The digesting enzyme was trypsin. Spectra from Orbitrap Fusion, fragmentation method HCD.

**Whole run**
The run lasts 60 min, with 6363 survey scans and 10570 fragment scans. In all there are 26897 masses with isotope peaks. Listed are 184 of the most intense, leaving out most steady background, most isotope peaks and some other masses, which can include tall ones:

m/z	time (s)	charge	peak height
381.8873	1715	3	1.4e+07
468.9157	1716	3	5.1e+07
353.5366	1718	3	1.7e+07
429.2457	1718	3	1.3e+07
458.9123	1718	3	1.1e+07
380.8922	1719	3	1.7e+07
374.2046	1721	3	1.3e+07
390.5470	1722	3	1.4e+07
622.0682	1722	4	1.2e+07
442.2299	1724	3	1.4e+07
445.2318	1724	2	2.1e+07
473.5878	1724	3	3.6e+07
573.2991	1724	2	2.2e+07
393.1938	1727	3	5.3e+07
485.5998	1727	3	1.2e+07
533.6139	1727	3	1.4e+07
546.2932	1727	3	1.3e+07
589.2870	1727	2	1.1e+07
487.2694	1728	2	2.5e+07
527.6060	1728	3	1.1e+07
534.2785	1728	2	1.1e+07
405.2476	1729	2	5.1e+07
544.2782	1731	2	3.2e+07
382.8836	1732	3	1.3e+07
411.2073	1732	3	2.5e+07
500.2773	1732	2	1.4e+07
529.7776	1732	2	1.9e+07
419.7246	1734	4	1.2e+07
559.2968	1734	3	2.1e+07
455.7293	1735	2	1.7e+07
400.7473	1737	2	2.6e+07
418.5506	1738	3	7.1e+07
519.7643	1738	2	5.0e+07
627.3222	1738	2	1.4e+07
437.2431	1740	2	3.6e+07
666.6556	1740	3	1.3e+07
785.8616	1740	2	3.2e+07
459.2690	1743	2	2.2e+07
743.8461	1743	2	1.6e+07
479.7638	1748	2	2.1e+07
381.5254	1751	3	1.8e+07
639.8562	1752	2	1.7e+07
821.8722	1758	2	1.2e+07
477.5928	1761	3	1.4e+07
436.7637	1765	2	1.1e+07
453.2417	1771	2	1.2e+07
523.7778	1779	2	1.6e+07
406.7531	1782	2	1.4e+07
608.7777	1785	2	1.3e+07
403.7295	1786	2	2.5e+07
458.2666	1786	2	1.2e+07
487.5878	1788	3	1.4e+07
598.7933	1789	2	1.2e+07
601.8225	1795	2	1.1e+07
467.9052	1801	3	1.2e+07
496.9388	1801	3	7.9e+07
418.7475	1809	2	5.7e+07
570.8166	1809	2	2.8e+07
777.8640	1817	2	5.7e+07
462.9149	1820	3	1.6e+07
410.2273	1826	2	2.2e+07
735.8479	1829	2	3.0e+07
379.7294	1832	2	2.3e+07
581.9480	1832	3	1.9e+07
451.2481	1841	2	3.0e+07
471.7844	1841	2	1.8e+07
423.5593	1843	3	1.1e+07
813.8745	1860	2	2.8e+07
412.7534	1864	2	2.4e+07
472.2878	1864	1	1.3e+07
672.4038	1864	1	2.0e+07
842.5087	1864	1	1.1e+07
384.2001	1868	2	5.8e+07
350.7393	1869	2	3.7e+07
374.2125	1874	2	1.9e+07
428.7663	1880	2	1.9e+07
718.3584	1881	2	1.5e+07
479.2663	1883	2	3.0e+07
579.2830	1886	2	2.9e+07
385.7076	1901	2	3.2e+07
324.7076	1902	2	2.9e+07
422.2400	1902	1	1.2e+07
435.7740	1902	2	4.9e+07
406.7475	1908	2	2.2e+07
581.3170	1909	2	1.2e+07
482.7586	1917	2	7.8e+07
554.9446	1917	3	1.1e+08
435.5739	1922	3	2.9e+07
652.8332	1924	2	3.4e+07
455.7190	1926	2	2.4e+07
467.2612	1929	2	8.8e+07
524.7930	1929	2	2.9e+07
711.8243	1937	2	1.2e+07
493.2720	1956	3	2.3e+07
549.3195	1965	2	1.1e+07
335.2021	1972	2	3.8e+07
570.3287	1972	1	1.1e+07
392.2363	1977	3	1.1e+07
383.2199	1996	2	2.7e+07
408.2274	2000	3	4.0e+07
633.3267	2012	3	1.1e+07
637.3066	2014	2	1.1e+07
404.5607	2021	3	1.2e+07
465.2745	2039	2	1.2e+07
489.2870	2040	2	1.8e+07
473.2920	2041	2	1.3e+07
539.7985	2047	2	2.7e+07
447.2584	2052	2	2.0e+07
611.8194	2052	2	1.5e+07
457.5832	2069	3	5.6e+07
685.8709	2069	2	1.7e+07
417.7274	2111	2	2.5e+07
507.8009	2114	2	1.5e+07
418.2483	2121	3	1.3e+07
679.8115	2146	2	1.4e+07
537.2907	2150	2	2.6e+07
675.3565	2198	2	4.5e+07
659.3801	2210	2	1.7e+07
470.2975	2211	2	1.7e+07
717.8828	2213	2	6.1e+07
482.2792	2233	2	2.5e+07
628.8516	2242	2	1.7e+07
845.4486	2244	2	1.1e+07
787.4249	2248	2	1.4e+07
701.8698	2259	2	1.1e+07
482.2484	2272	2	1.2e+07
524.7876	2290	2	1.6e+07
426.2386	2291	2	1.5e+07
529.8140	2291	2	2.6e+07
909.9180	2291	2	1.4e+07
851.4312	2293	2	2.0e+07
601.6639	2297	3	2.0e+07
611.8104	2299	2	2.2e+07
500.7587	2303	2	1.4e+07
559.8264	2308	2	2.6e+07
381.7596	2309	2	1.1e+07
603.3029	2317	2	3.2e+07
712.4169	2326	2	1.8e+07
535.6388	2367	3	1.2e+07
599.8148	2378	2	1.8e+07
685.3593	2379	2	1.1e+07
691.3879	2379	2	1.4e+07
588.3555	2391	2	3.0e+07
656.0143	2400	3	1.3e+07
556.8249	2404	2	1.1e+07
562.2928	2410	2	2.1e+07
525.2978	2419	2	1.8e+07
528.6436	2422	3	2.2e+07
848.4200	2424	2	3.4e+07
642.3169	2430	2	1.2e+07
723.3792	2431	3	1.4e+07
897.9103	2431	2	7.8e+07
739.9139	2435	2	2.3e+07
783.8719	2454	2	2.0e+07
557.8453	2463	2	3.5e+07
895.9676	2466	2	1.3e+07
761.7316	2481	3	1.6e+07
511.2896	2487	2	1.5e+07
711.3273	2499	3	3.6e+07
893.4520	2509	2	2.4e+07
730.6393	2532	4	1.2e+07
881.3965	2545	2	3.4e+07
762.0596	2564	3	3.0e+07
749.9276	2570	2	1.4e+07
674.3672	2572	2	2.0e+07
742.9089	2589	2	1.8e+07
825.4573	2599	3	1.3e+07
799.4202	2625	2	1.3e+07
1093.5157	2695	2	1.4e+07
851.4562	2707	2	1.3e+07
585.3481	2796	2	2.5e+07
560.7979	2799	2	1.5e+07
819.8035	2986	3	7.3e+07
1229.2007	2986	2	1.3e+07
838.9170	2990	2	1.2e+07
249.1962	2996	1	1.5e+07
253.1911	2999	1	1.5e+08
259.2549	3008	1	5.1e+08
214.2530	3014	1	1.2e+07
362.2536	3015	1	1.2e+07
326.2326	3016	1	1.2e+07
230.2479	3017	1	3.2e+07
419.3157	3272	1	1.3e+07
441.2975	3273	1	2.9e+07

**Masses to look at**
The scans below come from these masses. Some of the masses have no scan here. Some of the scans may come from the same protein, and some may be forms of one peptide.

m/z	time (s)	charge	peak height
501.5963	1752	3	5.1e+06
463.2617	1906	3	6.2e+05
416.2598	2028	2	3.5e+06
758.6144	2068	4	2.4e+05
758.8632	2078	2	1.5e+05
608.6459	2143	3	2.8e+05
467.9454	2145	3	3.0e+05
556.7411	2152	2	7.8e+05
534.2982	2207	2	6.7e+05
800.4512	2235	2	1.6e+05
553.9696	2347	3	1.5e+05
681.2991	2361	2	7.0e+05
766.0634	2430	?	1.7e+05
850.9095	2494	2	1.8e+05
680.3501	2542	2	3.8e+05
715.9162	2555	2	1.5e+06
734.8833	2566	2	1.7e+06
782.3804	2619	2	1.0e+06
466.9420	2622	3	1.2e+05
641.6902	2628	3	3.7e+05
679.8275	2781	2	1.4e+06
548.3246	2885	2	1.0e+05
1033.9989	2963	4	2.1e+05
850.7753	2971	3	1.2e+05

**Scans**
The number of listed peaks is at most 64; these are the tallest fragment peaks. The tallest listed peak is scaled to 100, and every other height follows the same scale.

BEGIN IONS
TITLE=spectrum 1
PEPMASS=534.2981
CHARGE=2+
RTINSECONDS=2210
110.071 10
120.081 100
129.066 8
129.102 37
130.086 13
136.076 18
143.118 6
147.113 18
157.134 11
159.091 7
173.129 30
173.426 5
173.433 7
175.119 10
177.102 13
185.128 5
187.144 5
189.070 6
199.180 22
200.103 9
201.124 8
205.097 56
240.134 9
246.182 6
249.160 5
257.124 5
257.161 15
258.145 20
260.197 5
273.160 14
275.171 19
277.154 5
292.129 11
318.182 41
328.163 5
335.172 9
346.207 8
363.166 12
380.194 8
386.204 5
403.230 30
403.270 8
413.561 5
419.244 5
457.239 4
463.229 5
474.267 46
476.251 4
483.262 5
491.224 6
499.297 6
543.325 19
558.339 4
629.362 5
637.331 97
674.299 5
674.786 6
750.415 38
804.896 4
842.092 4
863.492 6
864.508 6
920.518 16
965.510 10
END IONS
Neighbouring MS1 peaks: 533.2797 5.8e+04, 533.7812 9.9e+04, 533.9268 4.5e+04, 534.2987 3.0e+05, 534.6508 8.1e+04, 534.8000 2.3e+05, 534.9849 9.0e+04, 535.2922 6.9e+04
Peak identities: 147.113 -> y(1), 275.171 -> y(2), 346.207 -> y(3), 403.230 -> y(4), 474.267 -> y(5), 637.331 -> y(6), 750.415 -> y(7), 863.492 -> y(8), 920.518 -> y(9), 205.097 -> b(2), 318.182 -> b(3), 129.102 -> y(1)-H2O, 130.086 -> y(1)-NH3, 257.161 -> y(2)-H2O, 258.145 -> y(2)-NH3, 386.204 -> y(4)-NH3, 457.239 -> y(5)-NH3, 177.102 -> a(2), 129.066 -> AG internal, 200.103 -> AQ internal, 249.160 -> IY-CO internal, 257.124 -> GAQ internal, 277.154 -> IY internal, 292.129 -> YAG internal, 328.163 -> AGAQ internal, 363.166 -> YAGA internal, 120.081 -> immonium F, 136.076 -> immonium Y
Best candidate: FGLIYAGAQK
Match confidence: 0.99
Alternatives: none in contention

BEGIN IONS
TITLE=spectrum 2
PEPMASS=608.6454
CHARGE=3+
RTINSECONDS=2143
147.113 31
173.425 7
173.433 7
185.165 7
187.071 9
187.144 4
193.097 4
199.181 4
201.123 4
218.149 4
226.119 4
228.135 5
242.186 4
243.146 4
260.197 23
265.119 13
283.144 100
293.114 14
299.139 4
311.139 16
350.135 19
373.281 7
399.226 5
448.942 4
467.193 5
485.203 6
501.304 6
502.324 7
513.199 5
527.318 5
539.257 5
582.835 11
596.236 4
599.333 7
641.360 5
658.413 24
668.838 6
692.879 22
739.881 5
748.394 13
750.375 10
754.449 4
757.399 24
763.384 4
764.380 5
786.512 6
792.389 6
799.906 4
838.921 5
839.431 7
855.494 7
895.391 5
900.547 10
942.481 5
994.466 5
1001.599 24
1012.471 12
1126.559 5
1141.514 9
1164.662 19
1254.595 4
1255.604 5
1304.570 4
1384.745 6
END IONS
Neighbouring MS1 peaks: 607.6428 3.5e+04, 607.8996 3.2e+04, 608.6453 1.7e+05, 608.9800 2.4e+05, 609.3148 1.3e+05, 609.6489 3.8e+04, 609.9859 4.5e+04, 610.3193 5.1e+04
Peak identities: 147.113 -> y(1), 260.197 -> y(2), 373.281 -> y(3), 187.144 -> y(3)(2+), 658.413 -> y(6), 786.512 -> y(7), 900.547 -> y(8), 1001.599 -> y(9), 501.304 -> y(9)(2+), 1164.662 -> y(10), 582.835 -> y(10)(2+), 1384.745 -> y(12), 692.879 -> y(12)(2+), 757.399 -> y(13)(2+), 311.139 -> b(2), 242.186 -> y(2)-H2O, 748.394 -> y(13)-H2O(2+), 283.144 -> a(2), 187.071 -> EG internal, 243.146 -> NK internal, 265.119 -> YT internal, 293.114 -> YE internal, 350.135 -> YEG internal, 399.226 -> GIN[+0.9840]I internal, 485.203 -> GYYT internal, 513.199 -> YEGY internal
Best candidate: FYEGYYTNKGIN[+0.9840]IIK
Match confidence: 0.95
Alternatives: none in contention

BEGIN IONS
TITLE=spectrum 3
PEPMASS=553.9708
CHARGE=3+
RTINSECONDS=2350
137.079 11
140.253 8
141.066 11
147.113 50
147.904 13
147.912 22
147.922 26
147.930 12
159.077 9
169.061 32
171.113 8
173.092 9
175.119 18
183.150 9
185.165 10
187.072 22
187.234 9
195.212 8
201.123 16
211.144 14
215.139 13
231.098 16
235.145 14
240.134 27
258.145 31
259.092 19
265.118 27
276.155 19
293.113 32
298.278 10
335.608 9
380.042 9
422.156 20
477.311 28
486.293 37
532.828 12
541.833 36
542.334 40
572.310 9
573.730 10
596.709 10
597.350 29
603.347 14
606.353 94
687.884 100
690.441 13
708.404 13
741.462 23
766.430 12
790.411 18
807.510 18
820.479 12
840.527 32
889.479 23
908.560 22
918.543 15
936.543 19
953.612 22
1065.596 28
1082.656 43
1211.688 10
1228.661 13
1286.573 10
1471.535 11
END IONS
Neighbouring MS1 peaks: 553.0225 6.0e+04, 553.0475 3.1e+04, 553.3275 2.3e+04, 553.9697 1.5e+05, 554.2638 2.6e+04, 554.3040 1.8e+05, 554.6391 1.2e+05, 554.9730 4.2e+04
Peak identities: 147.113 -> y(1), 276.155 -> y(2), 486.293 -> y(4), 741.462 -> y(6), 840.527 -> y(7), 953.612 -> y(8), 477.311 -> y(8)(2+), 1082.656 -> y(9), 541.833 -> y(9)(2+), 1211.688 -> y(10), 606.353 -> y(10)(2+), 687.884 -> y(11)(2+), 187.072 -> b(2), 532.828 -> y(9)-H2O(2+), 597.350 -> y(10)-H2O(2+), 169.061 -> b(2)-H2O, 159.077 -> a(2), 258.145 -> a(3), 183.150 -> PL-CO internal, 211.144 -> PL internal, 231.098 -> EE-CO internal, 259.092 -> EE internal, 265.118 -> YE-CO internal, 293.113 -> YE internal, 422.156 -> YEE internal, 542.334 -> y(9)(2+) 13C
Best candidate: EGVYEEIVRVPLEK
Match confidence: 0.99
Alternatives: none in contention

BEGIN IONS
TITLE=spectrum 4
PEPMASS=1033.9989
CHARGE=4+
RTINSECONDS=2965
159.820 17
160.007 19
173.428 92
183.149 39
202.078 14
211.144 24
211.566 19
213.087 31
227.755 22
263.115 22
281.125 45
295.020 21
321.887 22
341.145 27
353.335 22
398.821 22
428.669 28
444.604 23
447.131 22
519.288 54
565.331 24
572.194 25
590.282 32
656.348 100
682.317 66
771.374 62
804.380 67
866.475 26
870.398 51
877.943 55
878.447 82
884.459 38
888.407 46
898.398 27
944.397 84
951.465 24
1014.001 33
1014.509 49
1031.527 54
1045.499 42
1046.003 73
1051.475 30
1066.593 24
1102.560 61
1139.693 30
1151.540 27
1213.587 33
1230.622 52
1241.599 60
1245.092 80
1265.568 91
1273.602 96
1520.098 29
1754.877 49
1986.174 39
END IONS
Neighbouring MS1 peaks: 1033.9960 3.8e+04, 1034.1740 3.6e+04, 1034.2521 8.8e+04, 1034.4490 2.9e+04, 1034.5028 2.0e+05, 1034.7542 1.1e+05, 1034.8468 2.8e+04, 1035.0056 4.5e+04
Peak identities: 519.288 -> y(5), 656.348 -> y(6), 771.374 -> y(7), 884.459 -> y(8), 1031.527 -> y(9), 1102.560 -> y(10), 888.407 -> b(8), 1051.475 -> b(9), 1265.568 -> b(11), 1014.509 -> y(9)-NH3, 1213.587 -> y(11)-H2O, 281.125 -> b(3)-H2O, 870.398 -> b(8)-H2O, 341.145 -> PDQ internal, 590.282 -> PDTLY internal
Best candidate: NPSYPDTLYVDPLIGPDTVSTMPDQALEAFIDHGTVSR isolated at M+1
Match confidence: 0.80
Alternatives: NPSYPDTLYVDPLIGPDTVSTMPDQ[+0.9840]ALEAFIDHGTVSR, probability 0.10
Either deamidation, or the instrument picked a heavier isotope.

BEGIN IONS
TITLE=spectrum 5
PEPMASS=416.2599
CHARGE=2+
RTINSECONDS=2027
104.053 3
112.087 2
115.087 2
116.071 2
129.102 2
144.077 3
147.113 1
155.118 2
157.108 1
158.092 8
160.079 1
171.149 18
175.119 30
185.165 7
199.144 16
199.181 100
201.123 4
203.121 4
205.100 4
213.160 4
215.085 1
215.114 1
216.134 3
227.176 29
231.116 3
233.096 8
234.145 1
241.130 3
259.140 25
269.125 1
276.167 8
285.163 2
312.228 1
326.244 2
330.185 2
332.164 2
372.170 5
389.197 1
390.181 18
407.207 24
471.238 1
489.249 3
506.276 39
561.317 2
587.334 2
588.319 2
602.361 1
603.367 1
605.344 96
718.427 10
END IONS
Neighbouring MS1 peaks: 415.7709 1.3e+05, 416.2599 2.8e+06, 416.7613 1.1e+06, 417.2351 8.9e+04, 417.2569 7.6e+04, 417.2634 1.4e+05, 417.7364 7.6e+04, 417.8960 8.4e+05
Peak identities: 175.119 -> y(1), 276.167 -> y(2), 407.207 -> y(3), 506.276 -> y(4), 605.344 -> y(5), 718.427 -> y(6), 227.176 -> b(2), 326.244 -> b(3), 157.108 -> y(1)-H2O, 158.092 -> y(1)-NH3, 259.140 -> y(2)-NH3, 389.197 -> y(3)-H2O, 390.181 -> y(3)-NH3, 489.249 -> y(4)-NH3, 587.334 -> y(5)-H2O, 588.319 -> y(5)-NH3, 199.181 -> a(2), 171.149 -> VV-CO internal, 185.165 -> IV-CO internal, 199.144 -> VV internal, 203.121 -> VM-CO internal, 205.100 -> MT-CO internal, 213.160 -> IV internal, 215.085 -> MT-H2O internal, 231.116 -> VM internal, 233.096 -> MT internal, 312.228 -> IVV internal, 330.185 -> VVM internal, 332.164 -> VMT internal, 104.053 -> immonium M, 112.087 -> immonium R-NH3
Best candidate: LIVVMTR
Match confidence: 0.99
Alternatives: none in contention

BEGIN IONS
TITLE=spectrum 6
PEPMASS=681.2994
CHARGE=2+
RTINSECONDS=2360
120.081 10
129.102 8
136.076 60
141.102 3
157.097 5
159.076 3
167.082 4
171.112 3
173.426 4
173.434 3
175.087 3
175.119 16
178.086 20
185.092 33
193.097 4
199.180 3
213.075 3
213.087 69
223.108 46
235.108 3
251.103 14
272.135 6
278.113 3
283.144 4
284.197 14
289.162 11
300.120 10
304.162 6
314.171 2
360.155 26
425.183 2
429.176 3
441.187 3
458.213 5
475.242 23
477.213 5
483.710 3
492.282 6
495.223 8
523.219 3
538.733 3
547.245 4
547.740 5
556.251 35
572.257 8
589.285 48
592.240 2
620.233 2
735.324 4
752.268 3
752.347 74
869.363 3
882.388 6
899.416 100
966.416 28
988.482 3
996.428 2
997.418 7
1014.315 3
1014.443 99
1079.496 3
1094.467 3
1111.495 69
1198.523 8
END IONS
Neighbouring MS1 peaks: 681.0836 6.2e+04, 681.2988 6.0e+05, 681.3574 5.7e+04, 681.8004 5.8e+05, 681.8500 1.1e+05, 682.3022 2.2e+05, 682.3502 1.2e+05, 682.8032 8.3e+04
Peak identities: 175.119 -> y(1), 289.162 -> y(2), 475.242 -> y(3), 589.285 -> y(4), 752.347 -> y(5), 899.416 -> y(6), 1014.443 -> y(7), 1111.495 -> y(8), 556.251 -> y(8)(2+), 1198.523 -> y(9), 251.103 -> b(2), 272.135 -> y(2)-NH3, 458.213 -> y(3)-NH3, 572.257 -> y(4)-NH3, 735.324 -> y(5)-NH3, 882.388 -> y(6)-NH3, 996.428 -> y(7)-H2O, 997.418 -> y(7)-NH3, 1094.467 -> y(8)-NH3, 547.245 -> y(8)-H2O(2+), 547.740 -> y(8)-NH3(2+), 592.240 -> b(5)-H2O, 223.108 -> a(2), 157.097 -> SP-CO internal, 167.082 -> SP-H2O internal, 185.092 -> SP internal, 213.087 -> PD internal, 278.113 -> YN internal, 300.120 -> SPD internal, 360.155 -> PDF internal, 425.183 -> FYN internal, 523.219 -> PDFY internal, 120.081 -> immonium F, 136.076 -> immonium Y
Best candidate: YSPDFYNWNR
Match confidence: 0.99
Alternatives: none in contention

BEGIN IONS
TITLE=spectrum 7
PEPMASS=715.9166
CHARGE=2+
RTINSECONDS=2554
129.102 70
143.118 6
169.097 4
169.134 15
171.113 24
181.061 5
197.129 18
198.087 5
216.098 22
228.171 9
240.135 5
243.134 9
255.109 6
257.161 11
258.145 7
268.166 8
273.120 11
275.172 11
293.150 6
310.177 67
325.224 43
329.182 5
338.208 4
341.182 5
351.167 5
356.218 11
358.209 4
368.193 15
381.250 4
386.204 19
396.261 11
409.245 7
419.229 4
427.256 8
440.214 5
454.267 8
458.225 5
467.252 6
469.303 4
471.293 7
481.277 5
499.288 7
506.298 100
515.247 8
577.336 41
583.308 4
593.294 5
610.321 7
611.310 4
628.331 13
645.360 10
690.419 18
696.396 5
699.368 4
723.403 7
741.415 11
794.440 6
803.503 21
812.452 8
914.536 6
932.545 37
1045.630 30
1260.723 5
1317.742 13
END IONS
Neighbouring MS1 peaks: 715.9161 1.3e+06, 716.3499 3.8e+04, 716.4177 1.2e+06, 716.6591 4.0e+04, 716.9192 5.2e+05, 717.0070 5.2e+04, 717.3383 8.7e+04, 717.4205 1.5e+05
Peak identities: 310.177 -> y(2), 409.245 -> y(3), 506.298 -> y(4), 577.336 -> y(5), 690.419 -> y(6), 803.503 -> y(7), 932.545 -> y(8), 1045.630 -> y(9), 1260.723 -> y(11), 1317.742 -> y(12), 171.113 -> b(2), 258.145 -> b(3), 386.204 -> b(4), 499.288 -> b(5), 628.331 -> b(6), 741.415 -> b(7), 293.150 -> y(2)-NH3, 914.536 -> y(8)-H2O, 240.135 -> b(3)-H2O, 368.193 -> b(4)-H2O, 481.277 -> b(5)-H2O, 610.321 -> b(6)-H2O, 611.310 -> b(6)-NH3, 723.403 -> b(7)-H2O, 143.118 -> a(2), 358.209 -> a(4), 471.293 -> a(5), 169.097 -> AP internal, 169.134 -> PV-CO internal, 197.129 -> PV internal, 198.087 -> SQ-H2O internal, 216.098 -> SQ internal, 228.171 -> VK internal, 243.134 -> LE internal, 255.109 -> GSQ-H2O internal, 268.166 -> APV internal, 273.120 -> GSQ internal, 325.224 -> PVK internal, 329.182 -> SQL internal, 338.208 -> LEI-H2O internal, 356.218 -> LEI internal, 381.250 -> LAPV internal, 396.261 -> APVK internal, 427.256 -> EILA internal, 458.225 -> SQLE internal, 469.303 -> LEIL internal
Best candidate: LGSQLEILAPVKY
Match confidence: 0.99
Alternatives: none in contention

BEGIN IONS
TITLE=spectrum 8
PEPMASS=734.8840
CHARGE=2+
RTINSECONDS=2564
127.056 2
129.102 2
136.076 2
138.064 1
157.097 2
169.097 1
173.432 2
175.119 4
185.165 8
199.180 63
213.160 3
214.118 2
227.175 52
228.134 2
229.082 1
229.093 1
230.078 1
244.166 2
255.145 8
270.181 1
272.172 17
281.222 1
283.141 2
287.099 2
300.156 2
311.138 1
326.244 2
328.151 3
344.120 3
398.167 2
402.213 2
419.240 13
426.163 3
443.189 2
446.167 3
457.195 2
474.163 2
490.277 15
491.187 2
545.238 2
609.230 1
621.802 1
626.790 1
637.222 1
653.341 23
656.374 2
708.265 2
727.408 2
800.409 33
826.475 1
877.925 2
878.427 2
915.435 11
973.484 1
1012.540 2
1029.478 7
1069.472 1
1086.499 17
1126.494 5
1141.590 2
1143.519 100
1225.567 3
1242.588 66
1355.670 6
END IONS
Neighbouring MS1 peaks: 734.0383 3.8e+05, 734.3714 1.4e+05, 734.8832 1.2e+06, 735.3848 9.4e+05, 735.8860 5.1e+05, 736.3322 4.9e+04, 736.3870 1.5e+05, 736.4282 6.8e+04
Peak identities: 175.119 -> y(1), 272.172 -> y(2), 419.240 -> y(3), 490.277 -> y(4), 653.341 -> y(5), 800.409 -> y(6), 915.435 -> y(7), 1029.478 -> y(8), 1086.499 -> y(9), 1143.519 -> y(10), 1242.588 -> y(11), 621.802 -> y(11)(2+), 1355.670 -> y(12), 227.175 -> b(2), 326.244 -> b(3), 255.145 -> y(2)-NH3, 402.213 -> y(3)-NH3, 1069.472 -> y(9)-NH3, 1126.494 -> y(10)-NH3, 1225.567 -> y(11)-NH3, 199.180 -> a(2), 129.102 -> VG-CO internal, 157.097 -> VG internal, 185.165 -> LV-CO internal, 213.160 -> LV internal, 214.118 -> VGG internal, 229.093 -> GGN internal, 230.078 -> ND internal, 270.181 -> LVG internal, 287.099 -> GND internal, 311.138 -> FY internal, 344.120 -> GGND internal, 426.163 -> DFY internal, 136.076 -> immonium Y
Best candidate: ILVGGNDFYAFPR
Match confidence: 0.99
Alternatives: none in contention

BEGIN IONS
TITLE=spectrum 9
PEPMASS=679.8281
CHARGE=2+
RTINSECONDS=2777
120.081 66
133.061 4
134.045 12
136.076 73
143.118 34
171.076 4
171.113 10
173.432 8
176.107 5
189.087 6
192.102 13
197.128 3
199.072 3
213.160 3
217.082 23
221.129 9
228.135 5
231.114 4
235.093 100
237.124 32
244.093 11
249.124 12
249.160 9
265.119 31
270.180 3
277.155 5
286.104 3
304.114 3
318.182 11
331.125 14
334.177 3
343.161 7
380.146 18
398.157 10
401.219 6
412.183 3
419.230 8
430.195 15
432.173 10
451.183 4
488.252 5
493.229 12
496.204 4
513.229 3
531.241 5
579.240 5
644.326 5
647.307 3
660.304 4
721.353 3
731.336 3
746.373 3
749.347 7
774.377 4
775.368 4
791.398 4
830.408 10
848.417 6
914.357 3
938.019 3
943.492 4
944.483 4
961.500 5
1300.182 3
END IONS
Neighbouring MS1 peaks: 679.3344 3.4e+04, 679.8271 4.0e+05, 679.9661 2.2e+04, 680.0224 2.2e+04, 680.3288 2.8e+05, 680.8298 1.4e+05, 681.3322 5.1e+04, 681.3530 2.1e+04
Peak identities: 134.045 -> y(1), 235.093 -> y(2), 398.157 -> y(3), 171.113 -> b(2), 318.182 -> b(3), 419.230 -> b(4), 749.347 -> b(7), 848.417 -> b(8), 961.500 -> b(9), 217.082 -> y(2)-H2O, 380.146 -> y(3)-H2O, 493.229 -> y(4)-H2O, 401.219 -> b(4)-H2O, 488.252 -> b(5)-H2O, 731.336 -> b(7)-H2O, 830.408 -> b(8)-H2O, 943.492 -> b(9)-H2O, 944.483 -> b(9)-NH3, 143.118 -> a(2), 721.353 -> a(7), 171.076 -> TS-H2O internal, 189.087 -> TS internal, 213.160 -> VL internal, 221.129 -> FT-CO internal, 228.135 -> QV internal, 231.114 -> FT-H2O internal, 237.124 -> YT-CO internal, 244.093 -> DQ internal, 249.124 -> FT internal, 249.160 -> LY-CO internal, 265.119 -> YT internal, 277.155 -> LY internal, 286.104 -> TSD-H2O internal, 304.114 -> TSD internal, 331.125 -> SDQ internal, 343.161 -> DQV internal, 430.195 -> SDQV internal, 432.173 -> TSDQ internal, 451.183 -> FTSD internal, 120.081 -> immonium F, 136.076 -> immonium Y
Best candidate: GLFTSDQVLYTD
Match confidence: 0.99
Alternatives: none in contention

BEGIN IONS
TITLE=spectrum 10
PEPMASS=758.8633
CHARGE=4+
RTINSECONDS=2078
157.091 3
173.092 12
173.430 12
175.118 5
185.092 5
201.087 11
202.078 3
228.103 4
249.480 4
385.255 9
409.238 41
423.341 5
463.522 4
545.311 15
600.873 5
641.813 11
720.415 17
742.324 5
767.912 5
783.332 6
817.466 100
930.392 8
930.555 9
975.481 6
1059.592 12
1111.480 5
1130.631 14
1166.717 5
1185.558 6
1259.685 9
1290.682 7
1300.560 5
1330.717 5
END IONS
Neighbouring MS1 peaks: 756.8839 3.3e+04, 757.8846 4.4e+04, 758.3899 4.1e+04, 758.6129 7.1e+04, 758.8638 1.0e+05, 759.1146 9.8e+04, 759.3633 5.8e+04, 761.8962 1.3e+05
Peak identities: 175.118 -> y(1), 385.255 -> y(3), 720.415 -> y(6), 817.466 -> y(7), 409.238 -> y(7)(2+), 930.555 -> y(8), 1059.592 -> y(9), 1130.631 -> y(10), 1259.685 -> y(11), 1330.717 -> y(12), 201.087 -> b(2), 1111.480 -> b(10), 930.392 -> b(9)-H2O, 173.092 -> a(2)
Best candidate: EAADQSM[+15.9949]KAYESATTTAEAELPPTHPIR isolated at M+1
Match confidence: 0.90
Alternatives: none in contention

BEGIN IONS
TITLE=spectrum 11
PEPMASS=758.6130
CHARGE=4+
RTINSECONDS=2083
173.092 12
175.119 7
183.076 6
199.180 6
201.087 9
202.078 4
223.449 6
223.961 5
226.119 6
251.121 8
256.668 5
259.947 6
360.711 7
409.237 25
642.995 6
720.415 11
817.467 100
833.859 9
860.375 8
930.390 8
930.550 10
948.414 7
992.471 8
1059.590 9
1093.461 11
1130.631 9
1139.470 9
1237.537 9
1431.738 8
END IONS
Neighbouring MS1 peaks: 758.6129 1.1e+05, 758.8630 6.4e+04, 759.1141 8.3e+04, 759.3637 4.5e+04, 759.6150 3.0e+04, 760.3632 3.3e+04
Peak identities: 175.119 -> y(1), 720.415 -> y(6), 360.711 -> y(6)(2+), 817.467 -> y(7), 409.237 -> y(7)(2+), 930.550 -> y(8), 1059.590 -> y(9), 1130.631 -> y(10), 201.087 -> b(2), 948.414 -> b(9), 183.076 -> b(2)-H2O, 930.390 -> b(9)-H2O, 1093.461 -> b(10)-H2O, 173.092 -> a(2)
Best candidate: EAADQSM[+15.9949]KAYESATTTAEAELPPTHPIR
Match confidence: 0.90
Alternatives: none in contention

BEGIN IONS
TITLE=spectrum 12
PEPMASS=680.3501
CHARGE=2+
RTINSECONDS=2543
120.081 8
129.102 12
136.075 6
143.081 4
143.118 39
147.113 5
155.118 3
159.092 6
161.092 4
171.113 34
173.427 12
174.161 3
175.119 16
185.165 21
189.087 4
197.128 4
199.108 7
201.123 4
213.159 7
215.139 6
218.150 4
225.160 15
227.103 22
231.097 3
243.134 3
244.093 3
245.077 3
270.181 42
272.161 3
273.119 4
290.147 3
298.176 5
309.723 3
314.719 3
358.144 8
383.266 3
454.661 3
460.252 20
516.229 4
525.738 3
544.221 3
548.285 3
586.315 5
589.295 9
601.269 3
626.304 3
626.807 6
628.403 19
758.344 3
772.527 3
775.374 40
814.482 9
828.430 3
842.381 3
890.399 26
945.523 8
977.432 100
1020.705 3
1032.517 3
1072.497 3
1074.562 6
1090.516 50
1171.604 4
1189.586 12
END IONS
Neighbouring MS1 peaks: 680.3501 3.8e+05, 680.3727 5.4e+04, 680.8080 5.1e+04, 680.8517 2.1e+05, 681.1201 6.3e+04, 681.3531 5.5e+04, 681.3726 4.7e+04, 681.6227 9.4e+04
Peak identities: 175.119 -> y(1), 290.147 -> y(2), 460.252 -> y(4), 589.295 -> y(5), 775.374 -> y(6), 890.399 -> y(7), 977.432 -> y(8), 1090.516 -> y(9), 1189.586 -> y(10), 171.113 -> b(2), 270.181 -> b(3), 383.266 -> b(4), 273.119 -> y(2)-NH3, 758.344 -> y(6)-NH3, 1072.497 -> y(9)-H2O, 143.118 -> a(2), 185.165 -> IV-CO internal, 201.123 -> IS internal, 213.159 -> IV internal, 159.092 -> immonium W
Best candidate: GIVISDWEGLDR
Match confidence: 0.99
Alternatives: none in contention

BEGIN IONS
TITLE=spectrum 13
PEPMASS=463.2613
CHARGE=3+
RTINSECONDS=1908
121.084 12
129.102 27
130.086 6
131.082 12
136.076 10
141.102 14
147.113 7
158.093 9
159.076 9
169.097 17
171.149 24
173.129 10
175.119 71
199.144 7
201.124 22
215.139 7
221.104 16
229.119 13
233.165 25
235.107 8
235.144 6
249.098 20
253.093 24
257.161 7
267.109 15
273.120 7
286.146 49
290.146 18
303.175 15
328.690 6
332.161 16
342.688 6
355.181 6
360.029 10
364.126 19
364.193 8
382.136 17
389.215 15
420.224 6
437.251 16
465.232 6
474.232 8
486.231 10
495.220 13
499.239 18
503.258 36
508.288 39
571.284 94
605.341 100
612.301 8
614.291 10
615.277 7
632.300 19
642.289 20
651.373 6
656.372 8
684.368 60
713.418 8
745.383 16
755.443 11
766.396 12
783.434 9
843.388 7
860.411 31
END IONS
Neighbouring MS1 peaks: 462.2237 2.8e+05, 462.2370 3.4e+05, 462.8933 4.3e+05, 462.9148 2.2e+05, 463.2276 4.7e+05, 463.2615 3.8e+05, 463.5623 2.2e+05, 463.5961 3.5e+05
Peak identities: 175.119 -> y(1), 437.251 -> y(3), 508.288 -> y(4), 605.341 -> y(5), 303.175 -> y(5)(2+), 571.284 -> b(5), 286.146 -> b(5)(2+), 684.368 -> b(6), 342.688 -> b(6)(2+), 783.434 -> b(7), 158.093 -> y(1)-NH3, 257.161 -> y(2)-NH3, 420.224 -> y(3)-NH3, 656.372 -> a(6), 755.443 -> a(7), 141.102 -> PA-CO internal, 169.097 -> PA internal, 201.124 -> DL-CO internal, 229.119 -> DL internal, 235.107 -> AY internal, 332.161 -> PAY internal, 474.232 -> TRTD internal, 136.076 -> immonium Y
Best candidate: PTRTDLVPAYVR
Match confidence: 0.99
Alternatives: none in contention

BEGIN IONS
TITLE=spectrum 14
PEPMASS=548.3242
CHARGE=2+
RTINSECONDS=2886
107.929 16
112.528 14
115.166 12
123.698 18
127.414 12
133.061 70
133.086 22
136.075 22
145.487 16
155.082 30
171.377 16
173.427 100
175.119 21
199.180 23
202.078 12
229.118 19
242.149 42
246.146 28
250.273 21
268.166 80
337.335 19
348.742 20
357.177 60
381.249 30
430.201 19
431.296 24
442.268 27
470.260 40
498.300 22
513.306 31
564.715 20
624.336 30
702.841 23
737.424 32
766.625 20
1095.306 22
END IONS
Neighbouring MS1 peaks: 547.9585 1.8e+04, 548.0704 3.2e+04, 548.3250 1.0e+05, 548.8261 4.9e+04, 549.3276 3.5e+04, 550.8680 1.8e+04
Peak identities: 133.061 -> y(1), 246.146 -> y(2), 513.306 -> y(5), 242.149 -> b(2), 357.177 -> b(3), 470.260 -> b(4), 737.424 -> b(7), 229.118 -> y(2)-NH3, 442.268 -> a(4), 268.166 -> LPG internal, 381.249 -> ILPG internal
Best candidate: LQDILPGIIN
Match confidence: 0.99
Alternatives: none in contention

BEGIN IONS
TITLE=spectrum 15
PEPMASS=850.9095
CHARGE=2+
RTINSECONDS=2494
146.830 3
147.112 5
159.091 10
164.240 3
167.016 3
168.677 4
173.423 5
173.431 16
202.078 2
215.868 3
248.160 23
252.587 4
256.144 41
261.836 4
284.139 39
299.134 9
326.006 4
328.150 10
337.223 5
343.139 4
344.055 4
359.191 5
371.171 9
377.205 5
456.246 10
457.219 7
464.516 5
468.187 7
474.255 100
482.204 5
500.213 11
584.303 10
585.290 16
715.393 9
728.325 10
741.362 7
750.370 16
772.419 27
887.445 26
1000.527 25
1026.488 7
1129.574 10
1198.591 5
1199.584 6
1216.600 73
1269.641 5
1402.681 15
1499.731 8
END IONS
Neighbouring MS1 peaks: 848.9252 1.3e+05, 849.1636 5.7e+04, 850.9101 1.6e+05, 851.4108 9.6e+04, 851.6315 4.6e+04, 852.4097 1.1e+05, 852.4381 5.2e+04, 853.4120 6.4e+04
Peak identities: 147.112 -> y(1), 248.160 -> y(2), 377.205 -> y(3), 474.255 -> y(4), 715.393 -> y(6), 772.419 -> y(7), 887.445 -> y(8), 1000.527 -> y(9), 1129.574 -> y(10), 1216.600 -> y(11), 1402.681 -> y(12), 1499.731 -> y(13), 750.370 -> y(13)(2+), 299.134 -> b(3), 359.191 -> y(3)-H2O, 456.246 -> y(4)-H2O, 584.303 -> y(5)-H2O, 585.290 -> y(5)-NH3, 1198.591 -> y(11)-H2O, 1199.584 -> y(11)-NH3, 741.362 -> y(13)-H2O(2+), 468.187 -> b(4)-NH3, 256.144 -> PW-CO internal, 284.139 -> PW internal, 328.150 -> PET internal, 371.171 -> PWS internal, 500.213 -> PWSE internal, 728.325 -> PWSELD internal, 159.091 -> immonium W
Best candidate: SNPWSELDGLQPETK
Match confidence: 0.99
Alternatives: none in contention

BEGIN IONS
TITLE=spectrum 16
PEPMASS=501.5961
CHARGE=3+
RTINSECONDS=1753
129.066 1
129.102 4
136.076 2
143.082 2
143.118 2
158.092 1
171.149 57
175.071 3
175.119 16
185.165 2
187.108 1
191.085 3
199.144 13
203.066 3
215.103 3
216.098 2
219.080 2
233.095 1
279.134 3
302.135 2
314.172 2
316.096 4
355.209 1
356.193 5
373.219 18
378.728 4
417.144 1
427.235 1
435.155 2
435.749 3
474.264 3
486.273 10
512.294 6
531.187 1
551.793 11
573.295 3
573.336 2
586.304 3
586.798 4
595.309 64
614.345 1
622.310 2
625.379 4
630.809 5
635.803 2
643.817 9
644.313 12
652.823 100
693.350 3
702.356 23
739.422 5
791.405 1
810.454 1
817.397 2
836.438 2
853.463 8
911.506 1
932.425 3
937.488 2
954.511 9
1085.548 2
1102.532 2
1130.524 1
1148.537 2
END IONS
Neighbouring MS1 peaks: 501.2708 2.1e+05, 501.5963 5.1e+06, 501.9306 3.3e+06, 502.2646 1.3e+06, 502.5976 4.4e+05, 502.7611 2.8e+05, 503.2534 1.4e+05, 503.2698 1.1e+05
Peak identities: 175.119 -> y(1), 373.219 -> y(3), 378.728 -> y(6)(2+), 435.749 -> y(7)(2+), 486.273 -> y(8)(2+), 551.793 -> y(9)(2+), 595.309 -> y(10)(2+), 652.823 -> y(11)(2+), 702.356 -> y(12)(2+), 199.144 -> b(2), 314.172 -> b(3), 158.092 -> y(1)-NH3, 355.209 -> y(3)-H2O, 356.193 -> y(3)-NH3, 512.294 -> y(4)-NH3, 625.379 -> y(5)-NH3, 739.422 -> y(6)-NH3, 853.463 -> y(7)-NH3, 427.235 -> y(7)-NH3(2+), 954.511 -> y(8)-NH3, 1085.548 -> y(9)-NH3, 586.304 -> y(10)-H2O(2+), 586.798 -> y(10)-NH3(2+), 643.817 -> y(11)-H2O(2+), 644.313 -> y(11)-NH3(2+), 693.350 -> y(12)-H2O(2+), 171.149 -> a(2), 175.071 -> DS-CO internal, 187.108 -> VD-CO internal, 191.085 -> SM-CO internal, 203.066 -> DS internal, 215.103 -> VD internal, 216.098 -> TN internal, 219.080 -> SM internal, 233.095 -> MT internal, 302.135 -> VDS internal, 435.155 -> DSMT internal
Best candidate: VVDSMTNNLRPTR
Match confidence: 0.99
Alternatives: none in contention

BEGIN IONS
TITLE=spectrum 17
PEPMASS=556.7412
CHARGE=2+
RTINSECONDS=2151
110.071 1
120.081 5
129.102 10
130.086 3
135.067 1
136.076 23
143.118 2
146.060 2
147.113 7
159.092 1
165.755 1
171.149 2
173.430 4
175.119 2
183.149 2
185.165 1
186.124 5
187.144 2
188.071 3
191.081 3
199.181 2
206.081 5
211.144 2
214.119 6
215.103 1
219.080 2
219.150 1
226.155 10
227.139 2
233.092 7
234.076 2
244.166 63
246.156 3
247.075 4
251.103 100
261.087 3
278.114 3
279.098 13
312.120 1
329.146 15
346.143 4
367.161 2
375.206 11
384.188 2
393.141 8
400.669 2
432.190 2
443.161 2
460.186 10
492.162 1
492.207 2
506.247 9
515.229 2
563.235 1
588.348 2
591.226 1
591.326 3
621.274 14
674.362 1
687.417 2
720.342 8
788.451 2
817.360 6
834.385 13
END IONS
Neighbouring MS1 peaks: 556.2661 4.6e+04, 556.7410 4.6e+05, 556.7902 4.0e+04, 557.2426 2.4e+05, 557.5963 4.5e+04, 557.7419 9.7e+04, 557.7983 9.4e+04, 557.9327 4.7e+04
Peak identities: 147.113 -> y(1), 244.166 -> y(2), 375.206 -> y(3), 506.247 -> y(4), 621.274 -> y(5), 720.342 -> y(6), 834.385 -> y(7), 279.098 -> b(2), 393.141 -> b(3), 492.207 -> b(4), 129.102 -> y(1)-H2O, 130.086 -> y(1)-NH3, 226.155 -> y(2)-H2O, 227.139 -> y(2)-NH3, 817.360 -> y(7)-NH3, 261.087 -> b(2)-H2O, 251.103 -> a(2), 186.124 -> NV-CO internal, 214.119 -> NV internal, 215.103 -> VD internal, 219.080 -> DM-CO internal, 247.075 -> DM internal, 278.114 -> YN internal, 329.146 -> NVD internal, 346.143 -> VDM internal, 460.186 -> NVDM internal, 136.076 -> immonium Y
Best candidate: DYNVDMMPK
Match confidence: 0.99
Alternatives: none in contention

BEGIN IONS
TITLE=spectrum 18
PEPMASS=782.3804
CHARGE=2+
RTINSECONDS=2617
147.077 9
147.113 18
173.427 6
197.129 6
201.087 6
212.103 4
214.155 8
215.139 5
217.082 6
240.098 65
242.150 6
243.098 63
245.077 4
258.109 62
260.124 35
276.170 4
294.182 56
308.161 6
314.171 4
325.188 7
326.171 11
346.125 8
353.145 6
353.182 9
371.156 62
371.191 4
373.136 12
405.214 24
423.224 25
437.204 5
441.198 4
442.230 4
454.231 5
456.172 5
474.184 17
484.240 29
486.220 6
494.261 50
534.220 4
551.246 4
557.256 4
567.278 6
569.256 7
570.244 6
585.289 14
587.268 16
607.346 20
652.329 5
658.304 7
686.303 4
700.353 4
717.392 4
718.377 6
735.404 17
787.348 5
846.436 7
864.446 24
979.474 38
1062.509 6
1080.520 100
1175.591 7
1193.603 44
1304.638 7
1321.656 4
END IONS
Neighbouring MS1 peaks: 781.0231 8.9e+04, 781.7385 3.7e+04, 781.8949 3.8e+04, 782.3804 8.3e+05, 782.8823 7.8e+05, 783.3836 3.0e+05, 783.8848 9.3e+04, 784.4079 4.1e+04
Peak identities: 147.113 -> y(1), 294.182 -> y(2), 423.224 -> y(3), 494.261 -> y(4), 607.346 -> y(5), 735.404 -> y(6), 864.446 -> y(7), 979.474 -> y(8), 1080.520 -> y(9), 1193.603 -> y(10), 1321.656 -> y(11), 243.098 -> b(2), 371.156 -> b(3), 484.240 -> b(4), 585.289 -> b(5), 276.170 -> y(2)-H2O, 405.214 -> y(3)-H2O, 717.392 -> y(6)-H2O, 718.377 -> y(6)-NH3, 846.436 -> y(7)-H2O, 1062.509 -> y(9)-H2O, 1175.591 -> y(10)-H2O, 1304.638 -> y(11)-NH3, 652.329 -> y(11)-H2O(2+), 353.145 -> b(3)-H2O, 567.278 -> b(5)-H2O, 197.129 -> LT-H2O internal, 201.087 -> AE internal, 214.155 -> QL-CO internal, 215.139 -> LT internal, 217.082 -> TD internal, 240.098 -> EQ-H2O internal, 242.150 -> QL internal, 245.077 -> DE internal, 258.109 -> EQ internal, 314.171 -> IAE internal, 346.125 -> TDE internal, 353.182 -> EQL-H2O internal, 371.191 -> EQL internal, 373.136 -> DEQ internal, 442.230 -> EQIA internal, 474.184 -> TDEQ internal, 486.220 -> DEQI internal
Best candidate: [+42.0106]-AEQLTDEQIAEFK
Match confidence: 0.99
Alternatives: none in contention

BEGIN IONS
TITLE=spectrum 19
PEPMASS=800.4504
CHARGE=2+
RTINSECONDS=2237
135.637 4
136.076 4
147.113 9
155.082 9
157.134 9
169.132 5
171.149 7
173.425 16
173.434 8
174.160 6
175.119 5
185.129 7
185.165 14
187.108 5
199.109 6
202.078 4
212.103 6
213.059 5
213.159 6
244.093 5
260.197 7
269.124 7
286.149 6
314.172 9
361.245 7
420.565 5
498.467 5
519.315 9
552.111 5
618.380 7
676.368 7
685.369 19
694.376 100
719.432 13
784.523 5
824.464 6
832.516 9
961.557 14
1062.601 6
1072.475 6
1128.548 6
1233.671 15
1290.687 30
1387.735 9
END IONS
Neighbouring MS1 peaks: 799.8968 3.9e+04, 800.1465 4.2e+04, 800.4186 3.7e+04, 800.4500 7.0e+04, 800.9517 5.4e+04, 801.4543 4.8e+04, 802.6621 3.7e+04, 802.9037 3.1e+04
Peak identities: 147.113 -> y(1), 260.197 -> y(2), 361.245 -> y(3), 519.315 -> y(5), 618.380 -> y(6), 719.432 -> y(7), 832.516 -> y(8), 961.557 -> y(9), 1062.601 -> y(10), 1233.671 -> y(13), 1290.687 -> y(14), 1387.735 -> y(15), 694.376 -> y(15)(2+), 213.159 -> b(2), 685.369 -> y(15)-H2O(2+), 185.165 -> a(2), 155.082 -> PG internal, 187.108 -> VS internal, 212.103 -> PGG internal, 269.124 -> PGGG internal
Best candidate: LVPGGGGTELTVSATLK
Match confidence: 0.99
Alternatives: none in contention

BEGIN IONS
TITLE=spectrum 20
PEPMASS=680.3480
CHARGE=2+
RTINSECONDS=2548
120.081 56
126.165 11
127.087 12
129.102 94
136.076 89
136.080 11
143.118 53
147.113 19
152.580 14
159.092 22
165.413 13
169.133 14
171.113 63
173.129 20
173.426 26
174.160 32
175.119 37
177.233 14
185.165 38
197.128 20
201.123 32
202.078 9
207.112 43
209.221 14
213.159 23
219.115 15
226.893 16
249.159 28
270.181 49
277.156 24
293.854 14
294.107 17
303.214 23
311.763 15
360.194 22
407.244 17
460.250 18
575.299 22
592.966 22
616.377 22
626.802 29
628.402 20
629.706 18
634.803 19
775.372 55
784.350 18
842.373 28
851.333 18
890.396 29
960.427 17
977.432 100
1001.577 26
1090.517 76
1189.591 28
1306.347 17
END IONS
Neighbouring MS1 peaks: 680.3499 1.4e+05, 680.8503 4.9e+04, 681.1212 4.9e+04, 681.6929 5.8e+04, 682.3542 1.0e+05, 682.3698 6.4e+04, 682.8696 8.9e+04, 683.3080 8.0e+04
The same precursor as scan 12 and at about the same time. The peaks in common include scan 12's b(3), y(1), y(4), y(6), y(7), y(8), y(9) and y(10).
Peak identities: 175.119 -> y(1), 460.250 -> y(4), 775.372 -> y(6), 890.396 -> y(7), 977.432 -> y(8), 1090.517 -> y(9), 1189.591 -> y(10), 171.113 -> b(2), 270.181 -> b(3), 143.118 -> a(2), 159.092 -> immonium W
Best candidate: GIVISDWEGLDR
Match confidence: 0.99
Alternatives: none in contention

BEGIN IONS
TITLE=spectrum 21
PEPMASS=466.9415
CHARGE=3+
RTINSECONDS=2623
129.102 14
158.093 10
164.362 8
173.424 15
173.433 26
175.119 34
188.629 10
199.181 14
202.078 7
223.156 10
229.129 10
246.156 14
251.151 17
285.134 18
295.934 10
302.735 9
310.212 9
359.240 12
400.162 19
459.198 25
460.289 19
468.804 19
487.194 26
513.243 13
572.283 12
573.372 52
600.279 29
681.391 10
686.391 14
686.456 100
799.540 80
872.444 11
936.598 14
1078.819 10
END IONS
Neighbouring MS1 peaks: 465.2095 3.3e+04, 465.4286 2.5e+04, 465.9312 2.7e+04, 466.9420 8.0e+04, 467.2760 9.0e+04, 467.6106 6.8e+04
Peak identities: 175.119 -> y(1), 246.156 -> y(2), 359.240 -> y(3), 460.289 -> y(4), 573.372 -> y(5), 686.456 -> y(6), 799.540 -> y(7), 936.598 -> y(8), 468.804 -> y(8)(2+), 600.279 -> b(5), 158.093 -> y(1)-NH3, 229.129 -> y(2)-NH3, 572.283 -> a(5), 223.156 -> HL-CO internal, 251.151 -> HL internal, 285.134 -> FH internal, 400.162 -> DFH internal, 487.194 -> SDFH internal, 513.243 -> DFHL internal
Best candidate: ISDFHLLLTLAR
Match confidence: 0.99
Alternatives: none in contention

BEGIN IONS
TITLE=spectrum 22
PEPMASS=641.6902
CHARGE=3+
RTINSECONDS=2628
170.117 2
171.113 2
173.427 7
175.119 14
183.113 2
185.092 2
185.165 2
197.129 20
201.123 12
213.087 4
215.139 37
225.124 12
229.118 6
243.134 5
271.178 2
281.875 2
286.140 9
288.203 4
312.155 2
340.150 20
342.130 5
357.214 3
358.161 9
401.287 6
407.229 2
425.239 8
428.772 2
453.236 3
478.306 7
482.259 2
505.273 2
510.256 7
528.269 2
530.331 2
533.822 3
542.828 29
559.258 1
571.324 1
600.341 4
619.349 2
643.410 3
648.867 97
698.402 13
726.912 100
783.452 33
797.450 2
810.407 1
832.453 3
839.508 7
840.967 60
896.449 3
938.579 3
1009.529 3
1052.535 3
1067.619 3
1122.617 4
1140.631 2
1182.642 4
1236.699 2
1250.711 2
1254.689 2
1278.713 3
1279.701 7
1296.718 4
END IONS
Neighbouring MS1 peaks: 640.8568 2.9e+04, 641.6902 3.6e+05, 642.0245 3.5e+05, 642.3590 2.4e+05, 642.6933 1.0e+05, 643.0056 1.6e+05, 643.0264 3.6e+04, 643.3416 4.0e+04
Peak identities: 175.119 -> y(1), 288.203 -> y(2), 401.287 -> y(3), 530.331 -> y(4), 643.410 -> y(5), 428.772 -> y(7)(2+), 478.306 -> y(8)(2+), 542.828 -> y(9)(2+), 600.341 -> y(10)(2+), 1296.718 -> y(11), 648.867 -> y(11)(2+), 698.402 -> y(12)(2+), 726.912 -> y(13)(2+), 783.452 -> y(14)(2+), 840.967 -> y(15)(2+), 243.134 -> b(2), 358.161 -> b(3), 528.269 -> b(5), 271.178 -> y(2)-NH3, 839.508 -> y(7)-NH3, 938.579 -> y(8)-NH3, 1067.619 -> y(9)-NH3, 533.822 -> y(9)-H2O(2+), 1182.642 -> y(10)-NH3, 1278.713 -> y(11)-H2O, 1279.701 -> y(11)-NH3, 832.453 -> y(15)-NH3(2+), 225.124 -> b(2)-H2O, 340.150 -> b(3)-H2O, 453.236 -> b(4)-H2O, 510.256 -> b(5)-H2O, 215.139 -> a(2), 171.113 -> IG internal, 185.092 -> PD-CO internal, 197.129 -> VP internal, 201.123 -> ID-CO internal, 213.087 -> PD internal, 229.118 -> ID internal, 286.140 -> DIG internal, 312.155 -> VPD internal, 342.130 -> PDE internal
Best candidate: EIDIGVPDEVGRLEILR
Match confidence: 0.99
Alternatives: none in contention

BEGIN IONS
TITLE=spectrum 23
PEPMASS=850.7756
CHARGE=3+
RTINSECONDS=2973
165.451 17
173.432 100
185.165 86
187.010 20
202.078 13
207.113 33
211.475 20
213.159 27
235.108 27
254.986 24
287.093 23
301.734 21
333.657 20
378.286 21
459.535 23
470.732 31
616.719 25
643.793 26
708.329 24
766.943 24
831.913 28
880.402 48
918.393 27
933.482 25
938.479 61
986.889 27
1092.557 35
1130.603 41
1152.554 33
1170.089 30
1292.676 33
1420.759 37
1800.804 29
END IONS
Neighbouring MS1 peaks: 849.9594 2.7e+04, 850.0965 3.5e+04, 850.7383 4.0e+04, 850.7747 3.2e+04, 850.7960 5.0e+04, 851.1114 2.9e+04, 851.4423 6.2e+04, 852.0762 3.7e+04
Peak identities: 880.402 -> y(7), 1092.557 -> y(9), 1292.676 -> y(11), 1420.759 -> y(12), 938.479 -> y(16)(2+), 213.159 -> b(2), 185.165 -> a(2)
Best candidate: IVSFLDPDGWKTVLVDNEDFLK
Match confidence: 0.90
Alternatives: none in contention

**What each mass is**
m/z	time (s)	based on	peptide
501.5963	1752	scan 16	VVDSMTNNLRPTR
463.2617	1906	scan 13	PTRTDLVPAYVR
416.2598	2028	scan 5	LIVVMTR
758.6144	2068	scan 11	EAADQSM[+15.9949]KAYESATTTAEAELPPTHPIR
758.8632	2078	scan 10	EAADQSM[+15.9949]KAYESATTTAEAELPPTHPIR isolated at M+1
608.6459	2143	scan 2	FYEGYYTNKGIN[+0.9840]IIK
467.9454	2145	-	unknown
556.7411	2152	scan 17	DYNVDMMPK
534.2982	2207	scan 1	FGLIYAGAQK
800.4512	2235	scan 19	LVPGGGGTELTVSATLK
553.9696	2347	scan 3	EGVYEEIVRVPLEK
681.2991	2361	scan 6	YSPDFYNWNR
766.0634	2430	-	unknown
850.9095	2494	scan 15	SNPWSELDGLQPETK
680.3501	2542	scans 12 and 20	GIVISDWEGLDR
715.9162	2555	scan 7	LGSQLEILAPVKY
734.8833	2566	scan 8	ILVGGNDFYAFPR
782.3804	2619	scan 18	[+42.0106]-AEQLTDEQIAEFK
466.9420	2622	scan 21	ISDFHLLLTLAR
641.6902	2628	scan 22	EIDIGVPDEVGRLEILR
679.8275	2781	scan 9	GLFTSDQVLYTD
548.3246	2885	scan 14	LQDILPGIIN
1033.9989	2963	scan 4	NPSYPDTLYVDPLIGPDTVSTMPDQALEAFIDHGTVSR isolated at M+1 (uncertain)
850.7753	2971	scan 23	IVSFLDPDGWKTVLVDNEDFLK